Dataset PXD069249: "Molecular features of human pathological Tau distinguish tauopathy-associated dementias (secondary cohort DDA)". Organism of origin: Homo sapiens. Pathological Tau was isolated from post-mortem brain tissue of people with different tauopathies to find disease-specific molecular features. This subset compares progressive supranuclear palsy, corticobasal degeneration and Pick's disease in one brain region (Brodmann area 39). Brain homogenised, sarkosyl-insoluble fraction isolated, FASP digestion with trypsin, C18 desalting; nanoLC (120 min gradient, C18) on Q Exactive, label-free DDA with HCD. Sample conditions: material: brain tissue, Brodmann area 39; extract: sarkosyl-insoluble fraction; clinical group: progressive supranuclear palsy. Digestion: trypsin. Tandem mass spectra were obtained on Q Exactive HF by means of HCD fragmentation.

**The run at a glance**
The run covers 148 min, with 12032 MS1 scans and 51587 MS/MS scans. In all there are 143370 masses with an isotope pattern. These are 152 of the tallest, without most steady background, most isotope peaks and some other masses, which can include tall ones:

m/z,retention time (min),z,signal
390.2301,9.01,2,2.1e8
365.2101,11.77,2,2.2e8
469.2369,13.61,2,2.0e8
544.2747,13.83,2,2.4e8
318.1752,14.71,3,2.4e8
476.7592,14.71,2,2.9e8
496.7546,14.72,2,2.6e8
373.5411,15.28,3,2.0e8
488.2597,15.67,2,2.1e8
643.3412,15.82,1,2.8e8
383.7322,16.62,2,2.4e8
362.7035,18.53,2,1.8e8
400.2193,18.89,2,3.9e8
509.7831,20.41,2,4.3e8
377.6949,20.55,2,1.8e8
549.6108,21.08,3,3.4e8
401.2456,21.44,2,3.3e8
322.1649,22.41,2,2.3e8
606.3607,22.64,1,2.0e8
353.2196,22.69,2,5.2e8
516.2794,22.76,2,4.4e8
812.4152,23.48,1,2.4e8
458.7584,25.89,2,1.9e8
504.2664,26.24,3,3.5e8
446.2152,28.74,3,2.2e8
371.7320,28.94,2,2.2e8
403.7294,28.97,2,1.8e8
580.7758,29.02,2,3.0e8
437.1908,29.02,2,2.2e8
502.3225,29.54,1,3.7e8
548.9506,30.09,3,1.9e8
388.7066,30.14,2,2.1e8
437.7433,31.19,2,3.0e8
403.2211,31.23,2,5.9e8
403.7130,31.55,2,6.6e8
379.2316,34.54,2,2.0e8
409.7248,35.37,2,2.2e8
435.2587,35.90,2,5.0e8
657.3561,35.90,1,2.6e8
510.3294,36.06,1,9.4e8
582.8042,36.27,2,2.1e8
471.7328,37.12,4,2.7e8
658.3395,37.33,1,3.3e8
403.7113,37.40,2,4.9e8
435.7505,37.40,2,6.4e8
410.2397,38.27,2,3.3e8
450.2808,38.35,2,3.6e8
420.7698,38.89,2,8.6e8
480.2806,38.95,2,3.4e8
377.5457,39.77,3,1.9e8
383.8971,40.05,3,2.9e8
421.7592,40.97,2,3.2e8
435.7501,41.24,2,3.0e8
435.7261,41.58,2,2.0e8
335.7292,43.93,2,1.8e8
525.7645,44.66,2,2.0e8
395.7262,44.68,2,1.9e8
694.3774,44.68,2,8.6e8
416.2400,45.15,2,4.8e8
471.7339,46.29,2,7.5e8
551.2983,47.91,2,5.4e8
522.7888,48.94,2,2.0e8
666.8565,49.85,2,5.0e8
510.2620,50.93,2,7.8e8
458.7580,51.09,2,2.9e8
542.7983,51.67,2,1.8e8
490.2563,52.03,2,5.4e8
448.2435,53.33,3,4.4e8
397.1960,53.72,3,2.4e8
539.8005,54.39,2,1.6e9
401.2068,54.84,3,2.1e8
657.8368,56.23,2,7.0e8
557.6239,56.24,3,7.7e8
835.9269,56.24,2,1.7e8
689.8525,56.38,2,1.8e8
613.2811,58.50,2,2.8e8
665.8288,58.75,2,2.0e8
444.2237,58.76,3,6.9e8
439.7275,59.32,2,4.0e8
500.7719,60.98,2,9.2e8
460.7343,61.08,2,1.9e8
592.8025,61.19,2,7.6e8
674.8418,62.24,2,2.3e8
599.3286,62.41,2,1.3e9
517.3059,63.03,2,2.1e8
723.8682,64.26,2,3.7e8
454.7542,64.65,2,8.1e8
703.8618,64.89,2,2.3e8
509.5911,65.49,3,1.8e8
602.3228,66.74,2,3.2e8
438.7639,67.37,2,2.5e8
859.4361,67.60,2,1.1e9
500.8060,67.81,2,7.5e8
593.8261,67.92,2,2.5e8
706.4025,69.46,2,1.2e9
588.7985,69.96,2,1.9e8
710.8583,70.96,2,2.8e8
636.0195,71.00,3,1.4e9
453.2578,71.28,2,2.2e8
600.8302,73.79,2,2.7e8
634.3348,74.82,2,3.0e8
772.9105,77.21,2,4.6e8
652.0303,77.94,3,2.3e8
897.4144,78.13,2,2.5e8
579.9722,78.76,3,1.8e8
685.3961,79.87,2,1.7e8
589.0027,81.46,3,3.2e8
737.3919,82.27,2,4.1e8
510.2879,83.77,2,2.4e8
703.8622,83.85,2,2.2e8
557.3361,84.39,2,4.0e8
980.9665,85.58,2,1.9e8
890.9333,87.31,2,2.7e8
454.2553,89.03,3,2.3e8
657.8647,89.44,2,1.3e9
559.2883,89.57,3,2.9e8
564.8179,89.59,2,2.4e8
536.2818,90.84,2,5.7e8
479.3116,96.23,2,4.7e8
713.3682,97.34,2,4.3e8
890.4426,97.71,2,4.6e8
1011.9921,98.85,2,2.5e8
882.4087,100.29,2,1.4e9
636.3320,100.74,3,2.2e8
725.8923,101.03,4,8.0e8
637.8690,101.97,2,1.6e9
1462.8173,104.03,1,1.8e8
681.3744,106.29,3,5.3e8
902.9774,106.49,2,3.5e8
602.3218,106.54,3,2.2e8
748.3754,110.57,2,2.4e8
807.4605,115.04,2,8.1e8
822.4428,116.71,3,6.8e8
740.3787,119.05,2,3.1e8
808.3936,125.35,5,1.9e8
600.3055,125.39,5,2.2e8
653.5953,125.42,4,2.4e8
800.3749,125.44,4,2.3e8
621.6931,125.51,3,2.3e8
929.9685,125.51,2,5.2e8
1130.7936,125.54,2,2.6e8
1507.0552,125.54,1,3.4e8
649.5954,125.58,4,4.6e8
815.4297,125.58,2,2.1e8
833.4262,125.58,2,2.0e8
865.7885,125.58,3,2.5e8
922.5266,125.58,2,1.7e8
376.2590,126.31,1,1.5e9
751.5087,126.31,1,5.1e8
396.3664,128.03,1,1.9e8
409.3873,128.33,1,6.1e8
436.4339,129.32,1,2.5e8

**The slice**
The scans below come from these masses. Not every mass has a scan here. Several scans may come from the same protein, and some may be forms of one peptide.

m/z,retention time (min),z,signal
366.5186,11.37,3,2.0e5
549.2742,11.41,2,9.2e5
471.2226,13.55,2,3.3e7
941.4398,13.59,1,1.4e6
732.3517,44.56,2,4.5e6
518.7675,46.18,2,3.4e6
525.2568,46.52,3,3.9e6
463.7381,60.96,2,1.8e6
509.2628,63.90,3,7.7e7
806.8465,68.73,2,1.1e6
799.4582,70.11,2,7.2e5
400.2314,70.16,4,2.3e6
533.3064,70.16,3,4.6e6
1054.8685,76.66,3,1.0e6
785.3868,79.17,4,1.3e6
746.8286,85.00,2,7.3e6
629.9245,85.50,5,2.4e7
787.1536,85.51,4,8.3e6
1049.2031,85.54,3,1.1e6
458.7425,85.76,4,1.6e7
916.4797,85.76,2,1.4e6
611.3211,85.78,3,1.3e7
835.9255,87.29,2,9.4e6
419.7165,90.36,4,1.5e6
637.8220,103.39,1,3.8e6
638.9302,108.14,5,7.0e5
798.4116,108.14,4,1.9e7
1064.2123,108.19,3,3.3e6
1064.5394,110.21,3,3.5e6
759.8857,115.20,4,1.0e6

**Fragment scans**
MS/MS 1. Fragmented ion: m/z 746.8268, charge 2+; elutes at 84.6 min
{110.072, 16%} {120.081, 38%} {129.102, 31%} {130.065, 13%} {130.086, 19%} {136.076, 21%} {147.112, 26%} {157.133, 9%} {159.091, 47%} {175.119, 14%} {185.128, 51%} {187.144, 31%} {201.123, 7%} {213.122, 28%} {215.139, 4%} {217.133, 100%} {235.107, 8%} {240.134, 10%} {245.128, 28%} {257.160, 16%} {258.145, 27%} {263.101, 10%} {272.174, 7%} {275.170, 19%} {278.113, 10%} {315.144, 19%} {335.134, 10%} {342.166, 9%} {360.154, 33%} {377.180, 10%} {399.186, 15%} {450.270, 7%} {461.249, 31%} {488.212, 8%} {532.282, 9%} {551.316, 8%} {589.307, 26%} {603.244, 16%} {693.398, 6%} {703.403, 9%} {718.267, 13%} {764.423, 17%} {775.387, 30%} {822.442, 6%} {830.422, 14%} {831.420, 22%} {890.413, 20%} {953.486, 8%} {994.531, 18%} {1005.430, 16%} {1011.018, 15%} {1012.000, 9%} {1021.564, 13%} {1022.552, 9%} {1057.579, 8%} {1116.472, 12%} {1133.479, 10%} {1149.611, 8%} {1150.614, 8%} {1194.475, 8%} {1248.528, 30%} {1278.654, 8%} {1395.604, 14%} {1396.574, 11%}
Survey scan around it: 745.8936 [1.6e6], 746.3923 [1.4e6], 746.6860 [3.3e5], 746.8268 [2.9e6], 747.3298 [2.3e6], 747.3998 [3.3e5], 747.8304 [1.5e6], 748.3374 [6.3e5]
Peptide call: PFDQDDWGAWQK (prob. 99%)
From: Alpha-enolase (ENO1, P06733)
Assigned peaks:
- immonium F, 120.081
- y1-H2O, 129.102
- y1-NH3, 130.086
- y1, 147.112
- immonium W, 159.091
- a2, 217.133
- internal FD-CO, 235.107
- b2, 245.128
- y2-H2O, 257.160
- y2-NH3, 258.145
- internal FD, 263.101
- y2, 275.170
- internal WQ, 315.144
- b3, 360.154
- y3, 461.249
- b4, 488.212
- y4, 532.282
- y5, 589.307
- b5, 603.244
- b6, 718.267
- y6, 775.387
- y7, 890.413
- y8, 1005.430
- y9-NH3, 1116.472
- y10, 1248.528
- y11, 1395.604

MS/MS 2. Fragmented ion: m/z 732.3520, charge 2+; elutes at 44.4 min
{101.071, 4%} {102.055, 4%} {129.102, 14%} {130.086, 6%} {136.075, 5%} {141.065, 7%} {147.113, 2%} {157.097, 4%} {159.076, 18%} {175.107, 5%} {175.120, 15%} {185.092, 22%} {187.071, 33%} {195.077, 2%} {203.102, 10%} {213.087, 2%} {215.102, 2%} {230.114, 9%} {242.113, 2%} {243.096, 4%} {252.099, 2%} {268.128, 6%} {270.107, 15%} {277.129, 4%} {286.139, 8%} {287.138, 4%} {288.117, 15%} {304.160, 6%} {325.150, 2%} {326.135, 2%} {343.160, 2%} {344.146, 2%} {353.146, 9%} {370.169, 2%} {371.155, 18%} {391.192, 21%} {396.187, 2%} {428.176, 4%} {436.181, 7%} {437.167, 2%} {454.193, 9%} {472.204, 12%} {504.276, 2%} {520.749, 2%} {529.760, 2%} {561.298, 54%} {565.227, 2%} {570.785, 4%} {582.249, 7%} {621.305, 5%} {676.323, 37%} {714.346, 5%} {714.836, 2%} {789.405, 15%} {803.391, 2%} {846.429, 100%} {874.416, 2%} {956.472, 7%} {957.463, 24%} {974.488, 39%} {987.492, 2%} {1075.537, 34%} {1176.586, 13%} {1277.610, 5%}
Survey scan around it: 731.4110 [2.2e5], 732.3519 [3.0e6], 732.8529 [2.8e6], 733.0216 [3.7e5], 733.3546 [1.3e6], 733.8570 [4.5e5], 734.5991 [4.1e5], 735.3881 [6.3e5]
Peptide call: GETTTQGLDGLSER (prob. 99%)
From: Fructose-bisphosphate aldolase A (ALDOA, P04075) (or a close relative)
Assigned peaks:
- immonium Q, 101.071
- immonium E, 102.055
- a2, 159.076
- internal TT-CO, 175.107
- y1, 175.120
- internal TT-H2O, 185.092
- b2, 187.071
- internal TT, 203.102
- internal TQ, 230.114
- b3-H2O, 270.107
- internal GLD, 286.139
- y2-NH3, 287.138
- b3, 288.117
- y2, 304.160
- internal GLDG, 343.160
- b4-H2O, 371.155
- y3, 391.192
- b5-H2O, 472.204
- y4, 504.276
- y10-NH3++, 529.760
- y5, 561.298
- y6, 676.323
- y7, 789.405
- y8, 846.429
- y9-H2O, 956.472
- y9-NH3, 957.463
- y9, 974.488
- y10, 1075.537
- y11, 1176.586

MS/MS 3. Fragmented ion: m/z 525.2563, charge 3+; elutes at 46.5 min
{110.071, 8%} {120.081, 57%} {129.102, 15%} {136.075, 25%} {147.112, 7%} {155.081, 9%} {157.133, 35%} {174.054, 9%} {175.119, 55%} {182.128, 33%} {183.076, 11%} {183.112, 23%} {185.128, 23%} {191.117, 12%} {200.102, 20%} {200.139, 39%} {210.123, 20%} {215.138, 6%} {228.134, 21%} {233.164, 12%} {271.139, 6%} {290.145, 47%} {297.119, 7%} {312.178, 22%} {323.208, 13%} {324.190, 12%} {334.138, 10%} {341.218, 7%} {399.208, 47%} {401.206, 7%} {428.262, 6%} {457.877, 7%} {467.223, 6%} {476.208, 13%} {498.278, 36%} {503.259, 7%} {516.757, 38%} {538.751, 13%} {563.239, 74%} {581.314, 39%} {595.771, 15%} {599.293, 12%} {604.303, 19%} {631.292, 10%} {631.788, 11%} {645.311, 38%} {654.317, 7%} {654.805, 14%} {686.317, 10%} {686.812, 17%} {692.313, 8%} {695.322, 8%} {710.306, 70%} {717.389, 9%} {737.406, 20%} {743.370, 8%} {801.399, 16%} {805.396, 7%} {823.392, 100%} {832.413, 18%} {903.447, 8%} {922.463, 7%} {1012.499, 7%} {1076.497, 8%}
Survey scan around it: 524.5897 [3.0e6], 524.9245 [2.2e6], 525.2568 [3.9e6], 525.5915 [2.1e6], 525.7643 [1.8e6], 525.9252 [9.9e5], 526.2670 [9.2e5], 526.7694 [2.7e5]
Peptide call: LAQANGW[Dioxidation]GVM[Oxidation]VSHR (prob. 90%)
From: Alpha-enolase (ENO1, P06733)
Assigned peaks:
- immonium H, 110.071
- a2, 157.133
- y1, 175.119
- b2, 185.128
- internal AQA, 271.139
- y2, 312.178
- y3, 399.208
- y7++, 401.206
- y4, 498.278
- y9++, 538.751
- y5-CH4SO, 581.314
- y10++, 595.771
- y11-CH4SO++, 599.293
- y11++, 631.292
- y11++ M+1, 631.788
- y5, 645.311
- y12-H2O++, 686.317
- y12-NH3++, 686.812
- y12++, 695.322
- y7-CH4SO, 737.406
- y7, 801.399
- y9-CH4SO, 1012.499
- b10, 1076.497

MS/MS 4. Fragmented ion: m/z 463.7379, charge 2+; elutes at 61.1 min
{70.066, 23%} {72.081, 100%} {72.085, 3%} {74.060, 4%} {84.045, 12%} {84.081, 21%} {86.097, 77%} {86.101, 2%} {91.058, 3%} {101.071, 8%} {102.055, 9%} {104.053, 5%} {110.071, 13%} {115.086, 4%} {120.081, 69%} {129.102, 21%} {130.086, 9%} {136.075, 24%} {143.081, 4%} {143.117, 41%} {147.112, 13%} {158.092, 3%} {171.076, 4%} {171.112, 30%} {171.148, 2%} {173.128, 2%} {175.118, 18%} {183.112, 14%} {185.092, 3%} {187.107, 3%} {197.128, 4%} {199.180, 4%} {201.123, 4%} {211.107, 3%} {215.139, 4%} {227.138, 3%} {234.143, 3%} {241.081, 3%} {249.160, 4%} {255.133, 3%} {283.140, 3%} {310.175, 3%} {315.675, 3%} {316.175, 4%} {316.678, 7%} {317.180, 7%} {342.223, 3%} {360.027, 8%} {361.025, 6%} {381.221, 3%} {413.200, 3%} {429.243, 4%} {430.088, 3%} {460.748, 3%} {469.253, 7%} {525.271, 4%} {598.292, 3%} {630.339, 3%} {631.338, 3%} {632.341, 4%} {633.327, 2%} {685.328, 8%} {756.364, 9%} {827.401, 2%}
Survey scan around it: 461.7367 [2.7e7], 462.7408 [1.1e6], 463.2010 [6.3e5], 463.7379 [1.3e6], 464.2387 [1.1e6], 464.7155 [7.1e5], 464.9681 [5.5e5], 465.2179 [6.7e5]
Peptide call: VAASEFFR (prob. 90%)
From: Alpha-enolase (ENO1, P06733)
Assigned peaks:
- immonium V, 72.081
- immonium E-H2O, 84.045
- immonium E, 102.055
- internal AA-CO, 115.086
- immonium F, 120.081
- internal AA, 143.081
- a2, 143.117
- y1-NH3, 158.092
- b2, 171.112
- y1, 175.118
- y3, 469.253
- y4, 598.292
- y5, 685.328
- y6, 756.364
- y7, 827.401

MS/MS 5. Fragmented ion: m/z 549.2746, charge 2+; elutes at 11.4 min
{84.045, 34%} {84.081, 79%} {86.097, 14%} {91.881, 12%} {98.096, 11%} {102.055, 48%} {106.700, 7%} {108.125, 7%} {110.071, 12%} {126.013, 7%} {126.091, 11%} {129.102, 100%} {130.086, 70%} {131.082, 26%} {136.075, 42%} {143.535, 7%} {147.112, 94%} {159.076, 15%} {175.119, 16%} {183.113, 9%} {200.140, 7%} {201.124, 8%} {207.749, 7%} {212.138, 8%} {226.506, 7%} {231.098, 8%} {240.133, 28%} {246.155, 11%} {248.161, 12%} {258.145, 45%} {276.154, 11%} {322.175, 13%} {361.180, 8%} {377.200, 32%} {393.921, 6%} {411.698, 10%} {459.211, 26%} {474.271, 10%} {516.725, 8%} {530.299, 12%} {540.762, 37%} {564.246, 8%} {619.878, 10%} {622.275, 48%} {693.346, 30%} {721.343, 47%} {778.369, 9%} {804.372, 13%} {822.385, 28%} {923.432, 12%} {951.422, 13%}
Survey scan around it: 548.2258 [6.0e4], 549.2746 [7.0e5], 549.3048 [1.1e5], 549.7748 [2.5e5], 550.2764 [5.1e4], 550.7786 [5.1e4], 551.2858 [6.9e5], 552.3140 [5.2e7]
Peptide call: RC[Propionamide]QYVTEK (prob. 98%)
From: Fructose-bisphosphate aldolase A (ALDOA, P04075) (or a close relative)
Assigned peaks:
- immonium E-H2O, 84.045
- immonium K-NH3, 84.081
- immonium E, 102.055
- y1-H2O, 129.102
- y1-NH3, 130.086
- immonium Y, 136.075
- y1, 147.112
- internal VT-H2O, 183.113
- internal VT, 201.124
- internal TE, 231.098
- y2-H2O, 258.145
- y2, 276.154
- b5++, 361.180
- y3, 377.200
- b6++, 411.698
- b3, 459.211
- precursor-NH3++, 540.762
- b4, 622.275
- a5, 693.346
- b5, 721.343
- b6-H2O, 804.372
- b6, 822.385
- y7-H2O, 923.432
- b7, 951.422

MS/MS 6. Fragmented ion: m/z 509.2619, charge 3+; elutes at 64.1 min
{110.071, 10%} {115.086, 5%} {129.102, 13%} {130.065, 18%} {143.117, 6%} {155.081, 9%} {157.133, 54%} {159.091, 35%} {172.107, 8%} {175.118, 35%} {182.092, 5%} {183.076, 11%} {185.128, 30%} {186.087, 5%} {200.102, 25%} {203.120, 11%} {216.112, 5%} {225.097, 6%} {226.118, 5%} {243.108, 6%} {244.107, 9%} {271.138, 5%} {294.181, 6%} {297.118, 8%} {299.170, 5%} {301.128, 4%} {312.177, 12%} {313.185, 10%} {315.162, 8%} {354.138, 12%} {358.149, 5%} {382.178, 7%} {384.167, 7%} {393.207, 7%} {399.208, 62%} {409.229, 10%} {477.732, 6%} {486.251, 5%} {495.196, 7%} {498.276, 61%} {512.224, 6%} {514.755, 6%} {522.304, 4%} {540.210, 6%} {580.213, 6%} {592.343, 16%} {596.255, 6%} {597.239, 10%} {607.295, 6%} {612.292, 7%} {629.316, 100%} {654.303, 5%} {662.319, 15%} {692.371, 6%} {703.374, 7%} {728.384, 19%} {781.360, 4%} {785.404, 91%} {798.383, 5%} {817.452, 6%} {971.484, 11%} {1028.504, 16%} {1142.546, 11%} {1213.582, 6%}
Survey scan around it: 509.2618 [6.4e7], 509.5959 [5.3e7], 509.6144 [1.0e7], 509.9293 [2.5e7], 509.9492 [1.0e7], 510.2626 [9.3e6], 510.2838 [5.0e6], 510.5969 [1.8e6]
Relative to scan 3, the neutral mass is about 47.98 Da lighter. Shared peaks include scan 3's b2, y1, y2 and y3. Moved by the same mass, divided by the ion's charge: scan 3's y9++ to 514.755, y11++ to 607.295.
Peptide call: LAQANGWGVMVSHR (prob. 99%)
From: Alpha-enolase (ENO1, P06733)
Assigned peaks:
- immonium H, 110.071
- a2, 157.133
- immonium W, 159.091
- internal AQ-CO, 172.107
- y1, 175.118
- b2, 185.128
- internal AN, 186.087
- internal AQ, 200.102
- internal GW-CO, 216.112
- internal SH, 225.097
- internal ANG, 243.108
- internal GW, 244.107
- internal AQA, 271.138
- internal GWG, 301.128
- y2, 312.177
- b3, 313.185
- y5++, 315.162
- internal NGW, 358.149
- y3-NH3, 382.178
- y7++, 393.207
- y3, 399.208
- y8-NH3++, 477.732
- y9++, 514.755
- y11++, 607.295
- y5-NH3, 612.292
- y5, 629.316
- y12-H2O++, 662.319
- y6, 728.384
- b8-NH3, 781.360
- y7, 785.404
- b8, 798.383
- y8, 971.484
- y10, 1142.546
- y11, 1213.582

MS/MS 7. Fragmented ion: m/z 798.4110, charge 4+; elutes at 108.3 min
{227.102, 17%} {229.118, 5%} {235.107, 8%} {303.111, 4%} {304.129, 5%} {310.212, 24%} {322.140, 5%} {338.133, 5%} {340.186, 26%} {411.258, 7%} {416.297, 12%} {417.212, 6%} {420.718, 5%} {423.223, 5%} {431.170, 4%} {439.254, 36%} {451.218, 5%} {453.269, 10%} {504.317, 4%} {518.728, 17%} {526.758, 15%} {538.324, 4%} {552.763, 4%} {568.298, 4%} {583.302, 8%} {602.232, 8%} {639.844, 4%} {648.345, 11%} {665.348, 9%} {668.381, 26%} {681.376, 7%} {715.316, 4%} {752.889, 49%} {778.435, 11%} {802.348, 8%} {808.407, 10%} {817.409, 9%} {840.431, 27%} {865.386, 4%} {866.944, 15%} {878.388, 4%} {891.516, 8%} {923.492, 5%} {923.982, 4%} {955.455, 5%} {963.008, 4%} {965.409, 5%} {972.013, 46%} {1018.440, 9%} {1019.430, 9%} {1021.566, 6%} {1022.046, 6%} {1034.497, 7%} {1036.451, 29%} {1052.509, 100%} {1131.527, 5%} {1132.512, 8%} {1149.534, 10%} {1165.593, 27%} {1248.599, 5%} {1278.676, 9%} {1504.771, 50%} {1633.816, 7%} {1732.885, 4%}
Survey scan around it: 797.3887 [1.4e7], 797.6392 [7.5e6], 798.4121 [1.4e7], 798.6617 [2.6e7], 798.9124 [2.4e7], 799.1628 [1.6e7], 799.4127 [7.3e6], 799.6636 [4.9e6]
Peptide call: YASIC[Propionamide]QQNGIVPIVEPEILPDGDHDLKR (prob. 99%)
From: Fructose-bisphosphate aldolase A (ALDOA, P04075) (or a close relative)
Assigned peaks:
- internal EP, 227.102
- internal VE, 229.118
- b2, 235.107
- internal C[Propionamide]Q, 303.111
- b3-H2O, 304.129
- internal IVP, 310.212
- b3, 322.140
- internal PEI, 340.186
- y3, 416.297
- b4-H2O, 417.212
- y7++, 420.718
- internal C[Propionamide]QQ, 431.170
- internal PIVE, 439.254
- internal PEIL, 453.269
- y9++, 526.758
- y10++, 583.302
- y11++, 639.844
- y17+++, 648.345
- internal PIVEPE, 665.348
- y5, 668.381
- y13++, 752.889
- y14-H2O++, 808.407
- y14++, 817.409
- y7, 840.431
- b7, 865.386
- y15++, 866.944
- y16++, 923.492
- y8, 955.455
- y17-H2O++, 963.008
- y17++, 972.013
- b9-H2O, 1018.440
- b9-NH3, 1019.430
- y9-H2O, 1034.497
- b9, 1036.451
- y9, 1052.509
- b10-H2O, 1131.527
- b10-NH3, 1132.512
- b10, 1149.534
- y10, 1165.593
- b11, 1248.599
- y11, 1278.676
- y13, 1504.771
- y14, 1633.816
- y15, 1732.885

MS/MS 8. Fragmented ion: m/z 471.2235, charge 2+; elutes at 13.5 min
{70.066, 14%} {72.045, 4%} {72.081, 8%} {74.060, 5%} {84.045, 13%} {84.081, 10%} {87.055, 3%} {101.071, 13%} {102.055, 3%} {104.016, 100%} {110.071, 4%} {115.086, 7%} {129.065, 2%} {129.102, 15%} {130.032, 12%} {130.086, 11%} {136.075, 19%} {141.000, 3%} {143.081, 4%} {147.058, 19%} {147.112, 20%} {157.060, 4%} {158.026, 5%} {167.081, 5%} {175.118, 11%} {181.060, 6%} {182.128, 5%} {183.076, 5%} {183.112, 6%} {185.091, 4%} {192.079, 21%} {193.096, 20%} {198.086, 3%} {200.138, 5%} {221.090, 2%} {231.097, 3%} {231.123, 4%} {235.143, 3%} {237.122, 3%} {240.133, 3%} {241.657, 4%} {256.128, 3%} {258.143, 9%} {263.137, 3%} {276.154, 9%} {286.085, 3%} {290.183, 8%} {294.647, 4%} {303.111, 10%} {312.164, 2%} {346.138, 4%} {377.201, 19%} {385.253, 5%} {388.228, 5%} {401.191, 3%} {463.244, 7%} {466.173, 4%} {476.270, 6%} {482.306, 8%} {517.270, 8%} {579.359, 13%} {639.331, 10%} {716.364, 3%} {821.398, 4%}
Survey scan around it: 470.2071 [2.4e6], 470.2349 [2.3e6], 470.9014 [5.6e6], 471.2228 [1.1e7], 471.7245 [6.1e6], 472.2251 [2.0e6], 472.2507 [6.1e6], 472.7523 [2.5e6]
Against scan 5, this peptide measures about 156.10 Da lighter. Shared peaks include scan 5's y1, y2 and y3. Shifted by that mass: scan 5's b3 to 303.111 (b2 here), b4 to 466.173 (b3 here).
Peptide call: C[Propionamide]QYVTEK (prob. 99%)
From: Fructose-bisphosphate aldolase A (ALDOA, P04075) (or a close relative)
Assigned peaks:
- immonium V, 72.081
- immonium T, 74.060
- immonium E-H2O, 84.045
- immonium K-NH3, 84.081
- immonium Q, 101.071
- immonium E, 102.055
- y1-H2O, 129.102
- y1-NH3, 130.086
- immonium Y, 136.075
- a1, 147.058
- y1, 147.112
- y2-H2O, 258.143
- y2, 276.154
- b2-NH3, 286.085
- b2, 303.111
- y3, 377.201
- b3, 466.173
- y4, 476.270
- y5, 639.331

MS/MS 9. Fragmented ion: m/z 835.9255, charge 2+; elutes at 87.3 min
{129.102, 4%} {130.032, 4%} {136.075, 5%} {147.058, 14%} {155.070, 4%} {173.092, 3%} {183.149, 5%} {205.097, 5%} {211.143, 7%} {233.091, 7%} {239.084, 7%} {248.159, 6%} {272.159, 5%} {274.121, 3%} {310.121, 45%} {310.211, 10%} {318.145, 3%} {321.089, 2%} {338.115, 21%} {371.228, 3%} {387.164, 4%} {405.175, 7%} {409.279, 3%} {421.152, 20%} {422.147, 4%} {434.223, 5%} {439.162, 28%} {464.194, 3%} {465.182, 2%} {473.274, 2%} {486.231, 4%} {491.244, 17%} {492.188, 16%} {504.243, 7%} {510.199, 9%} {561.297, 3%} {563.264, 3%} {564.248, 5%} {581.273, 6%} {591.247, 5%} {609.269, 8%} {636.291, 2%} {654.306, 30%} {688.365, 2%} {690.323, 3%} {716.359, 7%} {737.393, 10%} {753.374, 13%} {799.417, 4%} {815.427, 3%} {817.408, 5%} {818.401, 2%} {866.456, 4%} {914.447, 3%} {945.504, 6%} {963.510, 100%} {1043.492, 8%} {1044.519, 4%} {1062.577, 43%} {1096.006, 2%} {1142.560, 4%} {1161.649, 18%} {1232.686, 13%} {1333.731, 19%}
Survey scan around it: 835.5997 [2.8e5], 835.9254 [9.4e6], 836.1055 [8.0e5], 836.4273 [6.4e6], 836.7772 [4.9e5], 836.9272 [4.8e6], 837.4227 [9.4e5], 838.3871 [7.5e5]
Peptide call: C[Propionamide]YTAVVPLVYGGETK (prob. 99%)
From: Immunoglobulin J chain (JCHAIN, P01591)
Assigned peaks:
- y1-H2O, 129.102
- immonium Y, 136.075
- a1, 147.058
- internal TA, 173.092
- internal PL-CO, 183.149
- internal PL, 211.143
- y2, 248.159
- internal TAV, 272.159
- a2, 310.121
- internal VPL, 310.211
- b2, 338.115
- internal TAVV, 371.228
- internal VVPL, 409.279
- b3-H2O, 421.152
- y4, 434.223
- b3, 439.162
- internal PLVY, 473.274
- y5, 491.244
- b4-H2O, 492.188
- b4, 510.199
- a5, 581.273
- b5, 609.269
- y6-H2O, 636.291
- y6, 654.306
- b6-H2O, 690.323
- y7, 753.374
- y8, 866.456
- y9-H2O, 945.504
- y9, 963.510
- y10, 1062.577
- y11, 1161.649
- y12, 1232.686
- y13, 1333.731

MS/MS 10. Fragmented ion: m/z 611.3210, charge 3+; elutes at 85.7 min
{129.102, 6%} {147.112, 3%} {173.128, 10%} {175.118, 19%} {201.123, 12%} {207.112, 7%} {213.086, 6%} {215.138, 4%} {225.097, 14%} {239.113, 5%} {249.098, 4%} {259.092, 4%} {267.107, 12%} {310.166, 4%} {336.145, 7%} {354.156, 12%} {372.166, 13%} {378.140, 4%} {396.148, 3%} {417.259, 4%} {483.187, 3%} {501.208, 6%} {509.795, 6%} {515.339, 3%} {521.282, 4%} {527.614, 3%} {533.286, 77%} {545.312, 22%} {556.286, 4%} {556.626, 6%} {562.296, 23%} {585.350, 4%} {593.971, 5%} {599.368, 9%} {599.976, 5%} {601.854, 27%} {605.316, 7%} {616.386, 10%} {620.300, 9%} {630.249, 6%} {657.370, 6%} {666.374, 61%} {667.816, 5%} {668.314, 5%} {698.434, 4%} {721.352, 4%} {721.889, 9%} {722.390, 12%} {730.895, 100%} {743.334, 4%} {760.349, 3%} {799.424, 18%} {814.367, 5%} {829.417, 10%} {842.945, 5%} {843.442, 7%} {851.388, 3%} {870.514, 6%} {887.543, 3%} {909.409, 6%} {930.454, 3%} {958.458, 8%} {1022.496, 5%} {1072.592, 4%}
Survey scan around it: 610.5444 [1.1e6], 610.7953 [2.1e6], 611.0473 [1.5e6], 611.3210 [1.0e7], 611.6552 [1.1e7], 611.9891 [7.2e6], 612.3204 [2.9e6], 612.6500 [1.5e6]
Peptide call: FSHEEIAMATVTALRR (prob. 99%)
From: Fructose-bisphosphate aldolase A (ALDOA, P04075)
Assigned peaks:
- internal TV-CO, 173.128
- y1, 175.118
- internal TV, 201.123
- a2, 207.112
- internal SH, 225.097
- internal HE-CO, 239.113
- internal HE-H2O, 249.098
- internal EE, 259.092
- internal HE, 267.107
- b3-H2O, 354.156
- b3, 372.166
- internal HEE-H2O, 378.140
- internal HEE, 396.148
- b4, 501.208
- y9++, 509.795
- y4, 515.339
- y14+++, 533.286
- y10++, 545.312
- y15+++, 562.296
- y11++, 601.854
- precursor-H2O+++, 605.316
- y5, 616.386
- b5, 630.249
- y12-H2O++, 657.370
- y12++, 666.374
- y6-NH3, 698.434
- y13-H2O++, 721.889
- y13-H2O++ M+1, 722.390
- y13++, 730.895
- b6, 743.334
- y14++, 799.424
- b7, 814.367
- b15++, 829.417
- y15++, 842.945
- y15++ M+1, 843.442
- y8-NH3, 870.514
- y8, 887.543
- y10-NH3, 1072.592

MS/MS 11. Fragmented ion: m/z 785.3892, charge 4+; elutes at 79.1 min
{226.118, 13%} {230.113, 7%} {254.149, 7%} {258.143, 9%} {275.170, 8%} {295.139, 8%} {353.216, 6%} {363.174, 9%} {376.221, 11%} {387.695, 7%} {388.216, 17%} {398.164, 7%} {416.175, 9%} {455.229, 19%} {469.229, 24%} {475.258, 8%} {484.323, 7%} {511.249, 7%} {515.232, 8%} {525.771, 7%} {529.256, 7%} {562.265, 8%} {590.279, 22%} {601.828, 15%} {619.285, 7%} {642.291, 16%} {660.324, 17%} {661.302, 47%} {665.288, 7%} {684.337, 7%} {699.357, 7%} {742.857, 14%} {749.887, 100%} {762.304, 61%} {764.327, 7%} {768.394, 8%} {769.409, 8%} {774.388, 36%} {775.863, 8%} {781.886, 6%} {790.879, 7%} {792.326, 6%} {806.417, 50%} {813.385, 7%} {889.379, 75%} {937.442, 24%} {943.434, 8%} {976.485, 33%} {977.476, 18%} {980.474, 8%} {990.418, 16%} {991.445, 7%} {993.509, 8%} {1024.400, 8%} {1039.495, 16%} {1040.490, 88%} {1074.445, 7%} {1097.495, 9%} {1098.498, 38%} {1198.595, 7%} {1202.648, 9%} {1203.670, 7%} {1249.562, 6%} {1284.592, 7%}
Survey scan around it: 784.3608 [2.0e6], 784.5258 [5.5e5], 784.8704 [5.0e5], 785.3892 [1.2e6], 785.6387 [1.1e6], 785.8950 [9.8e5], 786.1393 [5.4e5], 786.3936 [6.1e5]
Peptide call: ALSDHHIYLEGTLLKPNM[Oxidation]VTPGHAC[Trioxidation]TQK (prob. 35%)
From: Fructose-bisphosphate aldolase A (ALDOA, P04075), if the peptide is right
Assigned peaks:
- b3-H2O, 254.149
- y2-NH3, 258.143
- y2, 275.170
- internal PGHA, 363.174
- y3, 376.221
- b7++, 387.695
- b8++, 469.229
- b9++, 525.771
- b10++, 590.279
- b12-H2O++, 660.324
- b6, 661.302
- b7, 774.388
- y7, 792.326
- y8, 889.379
- b8, 937.442
- y18++, 980.474
- y9, 990.418

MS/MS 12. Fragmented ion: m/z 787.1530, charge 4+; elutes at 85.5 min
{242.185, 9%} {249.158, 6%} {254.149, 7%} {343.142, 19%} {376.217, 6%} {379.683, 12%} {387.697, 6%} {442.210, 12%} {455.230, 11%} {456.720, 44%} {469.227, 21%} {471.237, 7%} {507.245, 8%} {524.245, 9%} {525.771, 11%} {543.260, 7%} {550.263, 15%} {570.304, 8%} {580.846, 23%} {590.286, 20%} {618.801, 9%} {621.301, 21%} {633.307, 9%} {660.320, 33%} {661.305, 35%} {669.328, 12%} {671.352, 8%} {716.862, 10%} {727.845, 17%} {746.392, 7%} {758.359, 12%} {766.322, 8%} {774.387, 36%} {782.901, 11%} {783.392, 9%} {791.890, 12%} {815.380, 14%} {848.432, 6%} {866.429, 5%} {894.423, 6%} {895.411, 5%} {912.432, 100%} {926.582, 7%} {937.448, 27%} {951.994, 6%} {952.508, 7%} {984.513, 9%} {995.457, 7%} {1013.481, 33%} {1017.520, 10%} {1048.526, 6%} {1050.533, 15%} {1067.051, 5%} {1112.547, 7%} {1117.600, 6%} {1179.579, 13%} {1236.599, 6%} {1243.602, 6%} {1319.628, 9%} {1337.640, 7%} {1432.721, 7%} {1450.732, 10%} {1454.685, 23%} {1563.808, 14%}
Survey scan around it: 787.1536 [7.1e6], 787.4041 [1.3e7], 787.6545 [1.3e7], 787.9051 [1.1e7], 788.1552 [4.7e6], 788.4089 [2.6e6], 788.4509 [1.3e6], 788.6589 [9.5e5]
Peptide call: ALSDHHIYLEGTLLKPNMVTPGHAC[Propionamide]TQK (prob. 99%)
From: Fructose-bisphosphate aldolase A (ALDOA, P04075)
Assigned peaks:
- internal LK, 242.185
- b3-H2O, 254.149
- internal PNM, 343.142
- y3, 376.217
- y6++, 379.683
- b7++, 387.697
- internal PNMV, 442.210
- y8++, 456.720
- b8++, 469.227
- internal KPNM, 471.237
- y9++, 507.245
- b5, 524.245
- b9++, 525.771
- internal PNMVT, 543.260
- y4, 550.263
- b10++, 590.286
- b11++, 618.801
- y5, 621.301
- a6, 633.307
- b12-H2O++, 660.320
- b6, 661.305
- b12++, 669.328
- b13-H2O++, 716.862
- y13++, 727.845
- a7, 746.392
- y6, 758.359
- b7, 774.387
- precursor-NH3++++, 782.901
- y14++, 791.890
- y7, 815.380
- y15++, 848.432
- y8-H2O, 894.423
- y8-NH3, 895.411
- y8, 912.432
- b8, 937.448
- b17++, 951.994
- y9, 1013.481
- b18++, 1017.520
- y19++, 1048.526
- b9, 1050.533
- b19++, 1067.051
- y10, 1112.547
- b10, 1179.579
- b11, 1236.599
- b12-H2O, 1319.628
- b12, 1337.640
- b13-H2O, 1432.721
- b13, 1450.732
- y13, 1454.685
- b14, 1563.808

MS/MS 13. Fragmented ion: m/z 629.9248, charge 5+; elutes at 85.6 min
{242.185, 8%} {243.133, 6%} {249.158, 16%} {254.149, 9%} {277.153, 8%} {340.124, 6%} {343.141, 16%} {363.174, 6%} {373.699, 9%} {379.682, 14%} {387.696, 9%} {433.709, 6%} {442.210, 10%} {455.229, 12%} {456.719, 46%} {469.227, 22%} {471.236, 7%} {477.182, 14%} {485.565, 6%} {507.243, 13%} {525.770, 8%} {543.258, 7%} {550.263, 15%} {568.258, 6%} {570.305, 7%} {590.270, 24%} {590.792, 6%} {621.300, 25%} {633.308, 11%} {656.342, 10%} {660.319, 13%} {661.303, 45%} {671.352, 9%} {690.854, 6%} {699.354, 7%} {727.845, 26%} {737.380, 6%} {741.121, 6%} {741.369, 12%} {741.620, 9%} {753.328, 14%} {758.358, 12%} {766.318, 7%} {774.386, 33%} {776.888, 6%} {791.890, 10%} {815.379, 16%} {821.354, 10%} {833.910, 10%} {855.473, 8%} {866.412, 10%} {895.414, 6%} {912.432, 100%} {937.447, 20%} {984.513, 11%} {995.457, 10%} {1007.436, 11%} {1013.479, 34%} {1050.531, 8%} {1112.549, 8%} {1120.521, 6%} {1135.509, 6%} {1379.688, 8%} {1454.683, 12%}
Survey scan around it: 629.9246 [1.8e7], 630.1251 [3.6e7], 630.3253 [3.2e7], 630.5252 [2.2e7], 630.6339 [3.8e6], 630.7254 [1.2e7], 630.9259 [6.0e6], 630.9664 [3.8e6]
Same neutral mass as scan 12, at another charge and at about the same time. Shared peaks include that scan's y8, y8++, y9, y9++, y10, y13, y13++ and y14++.
Peptide call: ALSDHHIYLEGTLLKPNMVTPGHAC[Propionamide]TQK (prob. 99%)
From: Fructose-bisphosphate aldolase A (ALDOA, P04075)
Assigned peaks:
- internal LK, 242.185
- internal LE, 243.133
- internal IY-CO, 249.158
- b3-H2O, 254.149
- internal IY, 277.153
- internal SDH, 340.124
- internal PNM, 343.141
- internal PGHA, 363.174
- y6++, 379.682
- b7++, 387.696
- internal PNMV, 442.210
- y8++, 456.719
- b8++, 469.227
- internal KPNM, 471.236
- internal SDHH, 477.182
- y13+++, 485.565
- y9++, 507.243
- b9++, 525.770
- internal PNMVT, 543.258
- y4, 550.263
- y5, 621.300
- a6, 633.308
- y18+++, 656.342
- b12-H2O++, 660.319
- b6, 661.303
- y19+++, 699.354
- y13++, 727.845
- y6, 758.358
- b7, 774.386
- y14++, 791.890
- y7, 815.379
- y8-NH3, 895.414
- y8, 912.432
- b8, 937.447
- y9, 1013.479
- b9, 1050.531
- y10, 1112.549
- y13, 1454.683

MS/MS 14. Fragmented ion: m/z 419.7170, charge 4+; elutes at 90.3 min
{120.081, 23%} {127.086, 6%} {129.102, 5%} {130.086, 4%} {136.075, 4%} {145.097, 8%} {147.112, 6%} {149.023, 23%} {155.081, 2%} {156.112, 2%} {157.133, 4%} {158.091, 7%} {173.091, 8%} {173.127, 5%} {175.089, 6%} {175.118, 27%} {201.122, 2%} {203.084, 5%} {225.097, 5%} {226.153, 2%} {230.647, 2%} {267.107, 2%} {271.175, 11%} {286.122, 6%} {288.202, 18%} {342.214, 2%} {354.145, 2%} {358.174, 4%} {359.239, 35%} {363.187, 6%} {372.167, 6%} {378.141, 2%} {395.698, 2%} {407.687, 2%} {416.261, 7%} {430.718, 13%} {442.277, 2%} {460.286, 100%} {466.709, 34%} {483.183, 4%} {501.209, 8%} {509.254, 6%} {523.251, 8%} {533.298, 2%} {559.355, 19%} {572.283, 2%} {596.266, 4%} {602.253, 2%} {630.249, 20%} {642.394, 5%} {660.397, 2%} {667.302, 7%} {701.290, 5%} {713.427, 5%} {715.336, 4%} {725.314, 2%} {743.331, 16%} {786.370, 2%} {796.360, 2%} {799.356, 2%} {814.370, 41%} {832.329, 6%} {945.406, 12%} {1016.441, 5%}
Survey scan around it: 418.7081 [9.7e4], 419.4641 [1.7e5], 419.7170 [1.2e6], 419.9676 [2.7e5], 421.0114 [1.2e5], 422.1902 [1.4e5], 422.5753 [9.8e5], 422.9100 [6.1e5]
Relative to scan 10, the neutral mass is about 156.10 Da lighter. The peaks in common include that scan's b3, b4, b5, b6, b7 and y1. Moved by the same mass: that scan's y4 to 359.239 (y3 here), y5 to 460.286 (y4 here).
Peptide call: FSHEEIAMATVTALR (prob. 99%)
From: Fructose-bisphosphate aldolase A (ALDOA, P04075)
Assigned peaks:
- immonium F, 120.081
- internal AT-CO, 145.097
- internal AT-H2O, 155.081
- y1-NH3, 158.091
- internal AT, 173.091
- internal TV-CO, 173.127
- internal AM-CO, 175.089
- y1, 175.118
- internal TV, 201.122
- internal AM, 203.084
- internal SH, 225.097
- y4++, 230.647
- internal HE, 267.107
- y2-NH3, 271.175
- y2, 288.202
- y3-NH3, 342.214
- y3, 359.239
- b3, 372.167
- b7++, 407.687
- y4-H2O, 442.277
- y4, 460.286
- internal SHEE, 483.183
- b4, 501.209
- y5, 559.355
- a5, 602.253
- b5, 630.249
- y6-H2O, 642.394
- y6, 660.397
- y7-H2O, 713.427
- a6, 715.336
- b6-H2O, 725.314
- b6, 743.331
- a7, 786.370
- b7-H2O, 796.360
- b7, 814.370
- b8, 945.406
- b9, 1016.441

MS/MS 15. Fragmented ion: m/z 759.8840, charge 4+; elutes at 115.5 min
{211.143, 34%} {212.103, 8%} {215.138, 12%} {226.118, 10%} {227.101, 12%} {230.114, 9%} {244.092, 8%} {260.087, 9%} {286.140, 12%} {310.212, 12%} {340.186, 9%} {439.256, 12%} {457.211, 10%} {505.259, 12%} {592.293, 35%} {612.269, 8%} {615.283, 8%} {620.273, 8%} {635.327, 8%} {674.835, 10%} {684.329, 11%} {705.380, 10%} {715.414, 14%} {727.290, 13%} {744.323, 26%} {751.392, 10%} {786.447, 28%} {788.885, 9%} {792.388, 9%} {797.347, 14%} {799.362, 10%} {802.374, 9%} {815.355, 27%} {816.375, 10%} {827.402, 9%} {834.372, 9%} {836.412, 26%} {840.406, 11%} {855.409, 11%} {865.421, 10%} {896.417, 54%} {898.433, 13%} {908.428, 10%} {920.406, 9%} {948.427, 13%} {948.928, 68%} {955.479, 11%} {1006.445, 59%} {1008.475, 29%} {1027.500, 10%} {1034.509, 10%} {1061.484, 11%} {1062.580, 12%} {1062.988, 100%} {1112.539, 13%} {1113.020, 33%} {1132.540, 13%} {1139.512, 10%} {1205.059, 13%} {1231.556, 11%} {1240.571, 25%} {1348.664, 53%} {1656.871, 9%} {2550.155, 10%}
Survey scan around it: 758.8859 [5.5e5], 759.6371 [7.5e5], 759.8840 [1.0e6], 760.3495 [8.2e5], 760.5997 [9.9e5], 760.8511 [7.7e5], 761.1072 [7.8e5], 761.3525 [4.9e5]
Peptide call: YASIC[Propionamide]QQN[Deamidated]GIVPIVEPEILPDGDHDLK at M+1 (prob. 45%) or YASIC[Propionamide]QQNGIVPIVEPEILPDGDHDLK at M+2 (prob. 10%)
A deamidated peptide is hard to tell from a heavier isotope of the unmodified one.
From: Fructose-bisphosphate aldolase A (ALDOA, P04075) (or a close relative), if the peptide is right
Assigned peaks (top candidate):
- y9++, 505.259
- y12++, 674.835
- y6, 684.329
- y14++, 788.885
- y7, 799.362
- y8, 896.417
- b11-H2O, 1231.556
- y12, 1348.664

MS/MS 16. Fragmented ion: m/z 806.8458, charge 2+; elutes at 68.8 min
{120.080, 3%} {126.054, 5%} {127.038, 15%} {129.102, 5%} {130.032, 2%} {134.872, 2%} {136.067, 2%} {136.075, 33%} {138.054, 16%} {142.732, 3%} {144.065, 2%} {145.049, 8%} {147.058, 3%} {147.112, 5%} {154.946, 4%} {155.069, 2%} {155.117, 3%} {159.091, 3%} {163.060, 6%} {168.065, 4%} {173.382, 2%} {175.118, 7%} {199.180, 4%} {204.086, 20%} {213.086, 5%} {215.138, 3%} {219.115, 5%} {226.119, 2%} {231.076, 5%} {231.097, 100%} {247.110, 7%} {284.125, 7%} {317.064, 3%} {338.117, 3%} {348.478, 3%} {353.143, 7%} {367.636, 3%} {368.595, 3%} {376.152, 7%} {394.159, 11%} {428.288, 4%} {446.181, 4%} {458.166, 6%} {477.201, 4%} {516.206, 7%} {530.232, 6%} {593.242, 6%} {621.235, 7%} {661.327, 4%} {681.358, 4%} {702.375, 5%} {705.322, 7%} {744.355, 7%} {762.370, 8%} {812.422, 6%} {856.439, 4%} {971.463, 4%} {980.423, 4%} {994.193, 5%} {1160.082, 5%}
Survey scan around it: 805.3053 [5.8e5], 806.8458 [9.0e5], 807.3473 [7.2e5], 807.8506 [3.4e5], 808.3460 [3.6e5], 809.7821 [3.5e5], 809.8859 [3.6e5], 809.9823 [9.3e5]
Peptide call: M[Oxidation]VETALTPDAC[Propionamide]YPD (prob. 99%)
From: Immunoglobulin J chain (JCHAIN, P01591)
Assigned peaks:
- immonium Y, 136.075
- y2-H2O, 213.086
- internal LT, 215.138
- a2, 219.115
- y2, 231.097
- b2, 247.110
- internal PDA, 284.125
- internal C[Propionamide]Y, 338.117
- b3, 376.152
- y3, 394.159
- internal PDAC[Propionamide], 458.166
- b4, 477.201
- b5-H2O, 530.232
- y5-H2O, 621.235
- b6, 661.327
- b7-H2O, 744.355
- b7, 762.370

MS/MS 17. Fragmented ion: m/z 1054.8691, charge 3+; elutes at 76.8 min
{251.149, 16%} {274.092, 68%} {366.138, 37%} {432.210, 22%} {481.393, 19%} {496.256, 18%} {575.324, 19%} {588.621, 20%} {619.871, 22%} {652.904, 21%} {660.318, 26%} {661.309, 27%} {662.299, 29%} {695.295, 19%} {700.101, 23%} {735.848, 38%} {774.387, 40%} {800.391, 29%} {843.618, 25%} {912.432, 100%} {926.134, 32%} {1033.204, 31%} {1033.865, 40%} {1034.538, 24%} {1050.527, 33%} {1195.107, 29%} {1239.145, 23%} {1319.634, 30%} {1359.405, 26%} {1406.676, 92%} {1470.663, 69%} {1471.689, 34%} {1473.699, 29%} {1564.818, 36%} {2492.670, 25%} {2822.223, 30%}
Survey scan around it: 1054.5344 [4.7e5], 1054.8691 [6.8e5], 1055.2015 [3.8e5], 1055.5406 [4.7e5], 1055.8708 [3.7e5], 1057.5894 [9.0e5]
Peptide call: ALSDHHIYLEGTLLKPNM[Oxidation]VTPGHAC[Propionamide]TQK at M+1 (prob. 55%)
From: Fructose-bisphosphate aldolase A (ALDOA, P04075), if the peptide is right
Assigned peaks:
- b12-H2O++, 660.318
- b6, 661.309
- y13++, 735.848
- b7, 774.387
- y8, 912.432
- precursor-CH4SO+++, 1033.204
- b9, 1050.527
- b12-H2O, 1319.634
- y13-CH4SO, 1406.676
- y13, 1470.663

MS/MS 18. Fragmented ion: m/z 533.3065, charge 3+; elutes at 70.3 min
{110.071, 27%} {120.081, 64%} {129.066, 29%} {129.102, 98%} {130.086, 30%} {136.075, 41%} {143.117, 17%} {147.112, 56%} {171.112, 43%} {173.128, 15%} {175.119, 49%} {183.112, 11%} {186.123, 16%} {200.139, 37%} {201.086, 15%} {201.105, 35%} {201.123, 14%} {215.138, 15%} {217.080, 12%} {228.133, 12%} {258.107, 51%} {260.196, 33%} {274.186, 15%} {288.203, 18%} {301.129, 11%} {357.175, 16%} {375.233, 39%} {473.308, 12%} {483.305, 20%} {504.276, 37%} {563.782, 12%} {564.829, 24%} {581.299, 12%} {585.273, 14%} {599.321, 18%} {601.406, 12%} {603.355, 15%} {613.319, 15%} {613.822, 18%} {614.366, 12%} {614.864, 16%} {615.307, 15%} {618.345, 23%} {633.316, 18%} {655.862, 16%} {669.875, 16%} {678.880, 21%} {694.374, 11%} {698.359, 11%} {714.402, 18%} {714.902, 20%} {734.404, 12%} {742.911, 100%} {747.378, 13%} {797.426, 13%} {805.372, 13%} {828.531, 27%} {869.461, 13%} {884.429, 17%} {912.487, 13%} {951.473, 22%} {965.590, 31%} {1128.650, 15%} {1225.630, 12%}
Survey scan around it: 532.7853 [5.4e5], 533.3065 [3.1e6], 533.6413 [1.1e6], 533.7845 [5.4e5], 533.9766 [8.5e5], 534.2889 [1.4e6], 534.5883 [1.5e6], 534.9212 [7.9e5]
Peptide call: IGAEVYHNLKNVIK (prob. 99%)
From: Alpha-enolase (ENO1, P06733)
Assigned peaks:
- immonium H, 110.071
- internal GA, 129.066
- y1-H2O, 129.102
- y1-NH3, 130.086
- immonium Y, 136.075
- a2, 143.117
- y1, 147.112
- b2, 171.112
- internal NL-CO, 200.139
- internal AE, 201.086
- internal NL, 228.133
- internal GAE, 258.107
- y2, 260.196
- internal YH, 301.129
- internal GAEV, 357.175
- y4, 473.308
- y8++, 483.305
- y9++, 564.829
- y5, 601.406
- y10++, 614.366
- y10++ M+1, 614.864
- b6-H2O, 615.307
- b6, 633.316
- b12++, 669.875
- y11++, 678.880
- y12++, 714.402
- y12++ M+1, 714.902
- y13-NH3++, 734.404
- y13++, 742.911
- y7, 828.531
- b8, 884.429
- y8, 965.590
- y9, 1128.650

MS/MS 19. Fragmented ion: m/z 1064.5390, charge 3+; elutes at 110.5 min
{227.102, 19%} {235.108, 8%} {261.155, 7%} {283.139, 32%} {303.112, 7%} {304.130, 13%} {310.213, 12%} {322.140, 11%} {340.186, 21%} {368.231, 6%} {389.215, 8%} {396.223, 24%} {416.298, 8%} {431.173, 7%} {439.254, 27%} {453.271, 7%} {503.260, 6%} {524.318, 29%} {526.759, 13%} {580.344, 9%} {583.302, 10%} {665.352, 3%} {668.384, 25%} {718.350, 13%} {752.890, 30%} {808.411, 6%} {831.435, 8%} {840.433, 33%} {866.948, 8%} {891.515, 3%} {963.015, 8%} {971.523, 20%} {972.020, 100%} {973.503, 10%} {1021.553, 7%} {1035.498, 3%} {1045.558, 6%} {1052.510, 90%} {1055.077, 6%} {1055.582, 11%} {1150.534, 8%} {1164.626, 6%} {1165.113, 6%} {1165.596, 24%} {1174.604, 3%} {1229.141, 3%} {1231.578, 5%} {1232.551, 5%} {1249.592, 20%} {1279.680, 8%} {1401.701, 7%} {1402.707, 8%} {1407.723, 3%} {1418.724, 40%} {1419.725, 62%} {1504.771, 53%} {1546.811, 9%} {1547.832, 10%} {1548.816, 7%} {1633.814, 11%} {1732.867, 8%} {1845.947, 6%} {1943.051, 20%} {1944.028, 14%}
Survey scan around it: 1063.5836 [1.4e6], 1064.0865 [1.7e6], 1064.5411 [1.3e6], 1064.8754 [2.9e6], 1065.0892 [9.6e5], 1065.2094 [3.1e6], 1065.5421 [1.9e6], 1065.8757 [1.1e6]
Relative to scan 7, this peptide measures about 0.98 Da heavier. Shared peaks include scan 7's y10, y10++, y13, y13++, y14, y15, y15++ and y17++. Shifted by that mass: that scan's b11 to 1249.592.
Peptide call: YASIC[Propionamide]QQN[Deamidated]GIVPIVEPEILPDGDHDLKR (prob. 80%) or YASIC[Propionamide]Q[Deamidated]QNGIVPIVEPEILPDGDHDLKR (prob. 5%) or YASIC[Propionamide]QQ[Deamidated]NGIVPIVEPEILPDGDHDLKR (prob. 5%)
The site of the modification is ambiguous.
From: Fructose-bisphosphate aldolase A (ALDOA, P04075) (or a close relative)
Assigned peaks (top candidate):
- internal EP, 227.102
- b2, 235.108
- internal C[Propionamide]Q, 303.112
- b3-H2O, 304.130
- internal IVP, 310.213
- b3, 322.140
- internal PEI, 340.186
- y3, 416.298
- internal C[Propionamide]QQ, 431.173
- internal PIVE, 439.254
- internal PEIL, 453.271
- y9++, 526.759
- y10++, 583.302
- internal PIVEPE, 665.352
- y5, 668.384
- y13++, 752.890
- y14-H2O++, 808.411
- y7, 840.433
- y15++, 866.948
- y17-H2O++, 963.015
- y17++, 972.020
- y18++, 1021.553
- y9, 1052.510
- y10, 1165.596
- b11-H2O, 1231.578
- b11-NH3, 1232.551
- b11, 1249.592
- y12, 1407.723
- y13, 1504.771
- y14, 1633.814
- y15, 1732.867

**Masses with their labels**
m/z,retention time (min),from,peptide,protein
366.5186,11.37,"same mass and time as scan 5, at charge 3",RC[Propionamide]QYVTEK,ALDOA (or a close relative)
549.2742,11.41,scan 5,RC[Propionamide]QYVTEK,ALDOA (or a close relative)
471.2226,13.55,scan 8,C[Propionamide]QYVTEK,ALDOA (or a close relative)
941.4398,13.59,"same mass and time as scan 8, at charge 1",C[Propionamide]QYVTEK,ALDOA (or a close relative)
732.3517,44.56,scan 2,GETTTQGLDGLSER,ALDOA (or a close relative)
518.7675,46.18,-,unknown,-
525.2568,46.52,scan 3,LAQANGW[Dioxidation]GVM[Oxidation]VSHR,ENO1
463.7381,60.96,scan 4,VAASEFFR,ENO1
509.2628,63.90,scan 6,LAQANGWGVMVSHR,ENO1
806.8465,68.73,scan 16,M[Oxidation]VETALTPDAC[Propionamide]YPD,JCHAIN
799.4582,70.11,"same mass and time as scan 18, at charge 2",IGAEVYHNLKNVIK,ENO1
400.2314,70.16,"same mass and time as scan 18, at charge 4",IGAEVYHNLKNVIK,ENO1
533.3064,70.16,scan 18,IGAEVYHNLKNVIK,ENO1
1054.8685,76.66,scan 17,ALSDHHIYLEGTLLKPNM[Oxidation]VTPGHAC[Propionamide]TQK at M+1 (uncertain),"ALDOA, if the peptide is right"
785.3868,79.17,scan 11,ALSDHHIYLEGTLLKPNM[Oxidation]VTPGHAC[Trioxidation]TQK (only a guess),"ALDOA, if the peptide is right"
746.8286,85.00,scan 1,PFDQDDWGAWQK,ENO1
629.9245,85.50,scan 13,ALSDHHIYLEGTLLKPNMVTPGHAC[Propionamide]TQK,ALDOA
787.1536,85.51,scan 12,ALSDHHIYLEGTLLKPNMVTPGHAC[Propionamide]TQK,ALDOA
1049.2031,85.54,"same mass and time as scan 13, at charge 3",ALSDHHIYLEGTLLKPNMVTPGHAC[Propionamide]TQK,ALDOA
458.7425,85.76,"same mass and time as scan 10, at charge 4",FSHEEIAMATVTALRR,ALDOA
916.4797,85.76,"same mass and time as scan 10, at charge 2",FSHEEIAMATVTALRR,ALDOA
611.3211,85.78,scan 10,FSHEEIAMATVTALRR,ALDOA
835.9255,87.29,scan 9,C[Propionamide]YTAVVPLVYGGETK,JCHAIN
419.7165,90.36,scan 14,FSHEEIAMATVTALR,ALDOA
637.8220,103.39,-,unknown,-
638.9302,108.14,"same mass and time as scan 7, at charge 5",YASIC[Propionamide]QQNGIVPIVEPEILPDGDHDLKR,ALDOA (or a close relative)
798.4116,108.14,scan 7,YASIC[Propionamide]QQNGIVPIVEPEILPDGDHDLKR,ALDOA (or a close relative)
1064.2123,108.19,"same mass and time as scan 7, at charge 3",YASIC[Propionamide]QQNGIVPIVEPEILPDGDHDLKR,ALDOA (or a close relative)
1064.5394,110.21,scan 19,YASIC[Propionamide]QQN[Deamidated]GIVPIVEPEILPDGDHDLKR (site uncertain),ALDOA (or a close relative)
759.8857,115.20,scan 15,YASIC[Propionamide]QQN[Deamidated]GIVPIVEPEILPDGDHDLK at M+1 (only a guess),"ALDOA (or a close relative), if the peptide is right"

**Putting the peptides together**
- Scans 1, 3, 4, 6 and 18: 4 peptides of Alpha-enolase (ENO1, P06733). These scans cover residues 184-197, 246-253, 295-306 and 359-372 of its 434 residues.
- Scans 2, 5, 7, 8, 10, 12, 13, 14 and 19: 7 peptides of Fructose-bisphosphate aldolase A (ALDOA, P04075). These scans cover residues 121-134, 174-208 and 216-259 of its 364 residues. 4 of the peptides could also come from a close relative. Scans 11, 15 and 17 may belong here too.
- Scans 9 and 16: 2 peptides of Immunoglobulin J chain (JCHAIN, P01591). These scans cover residues 131-159 of its 159 residues.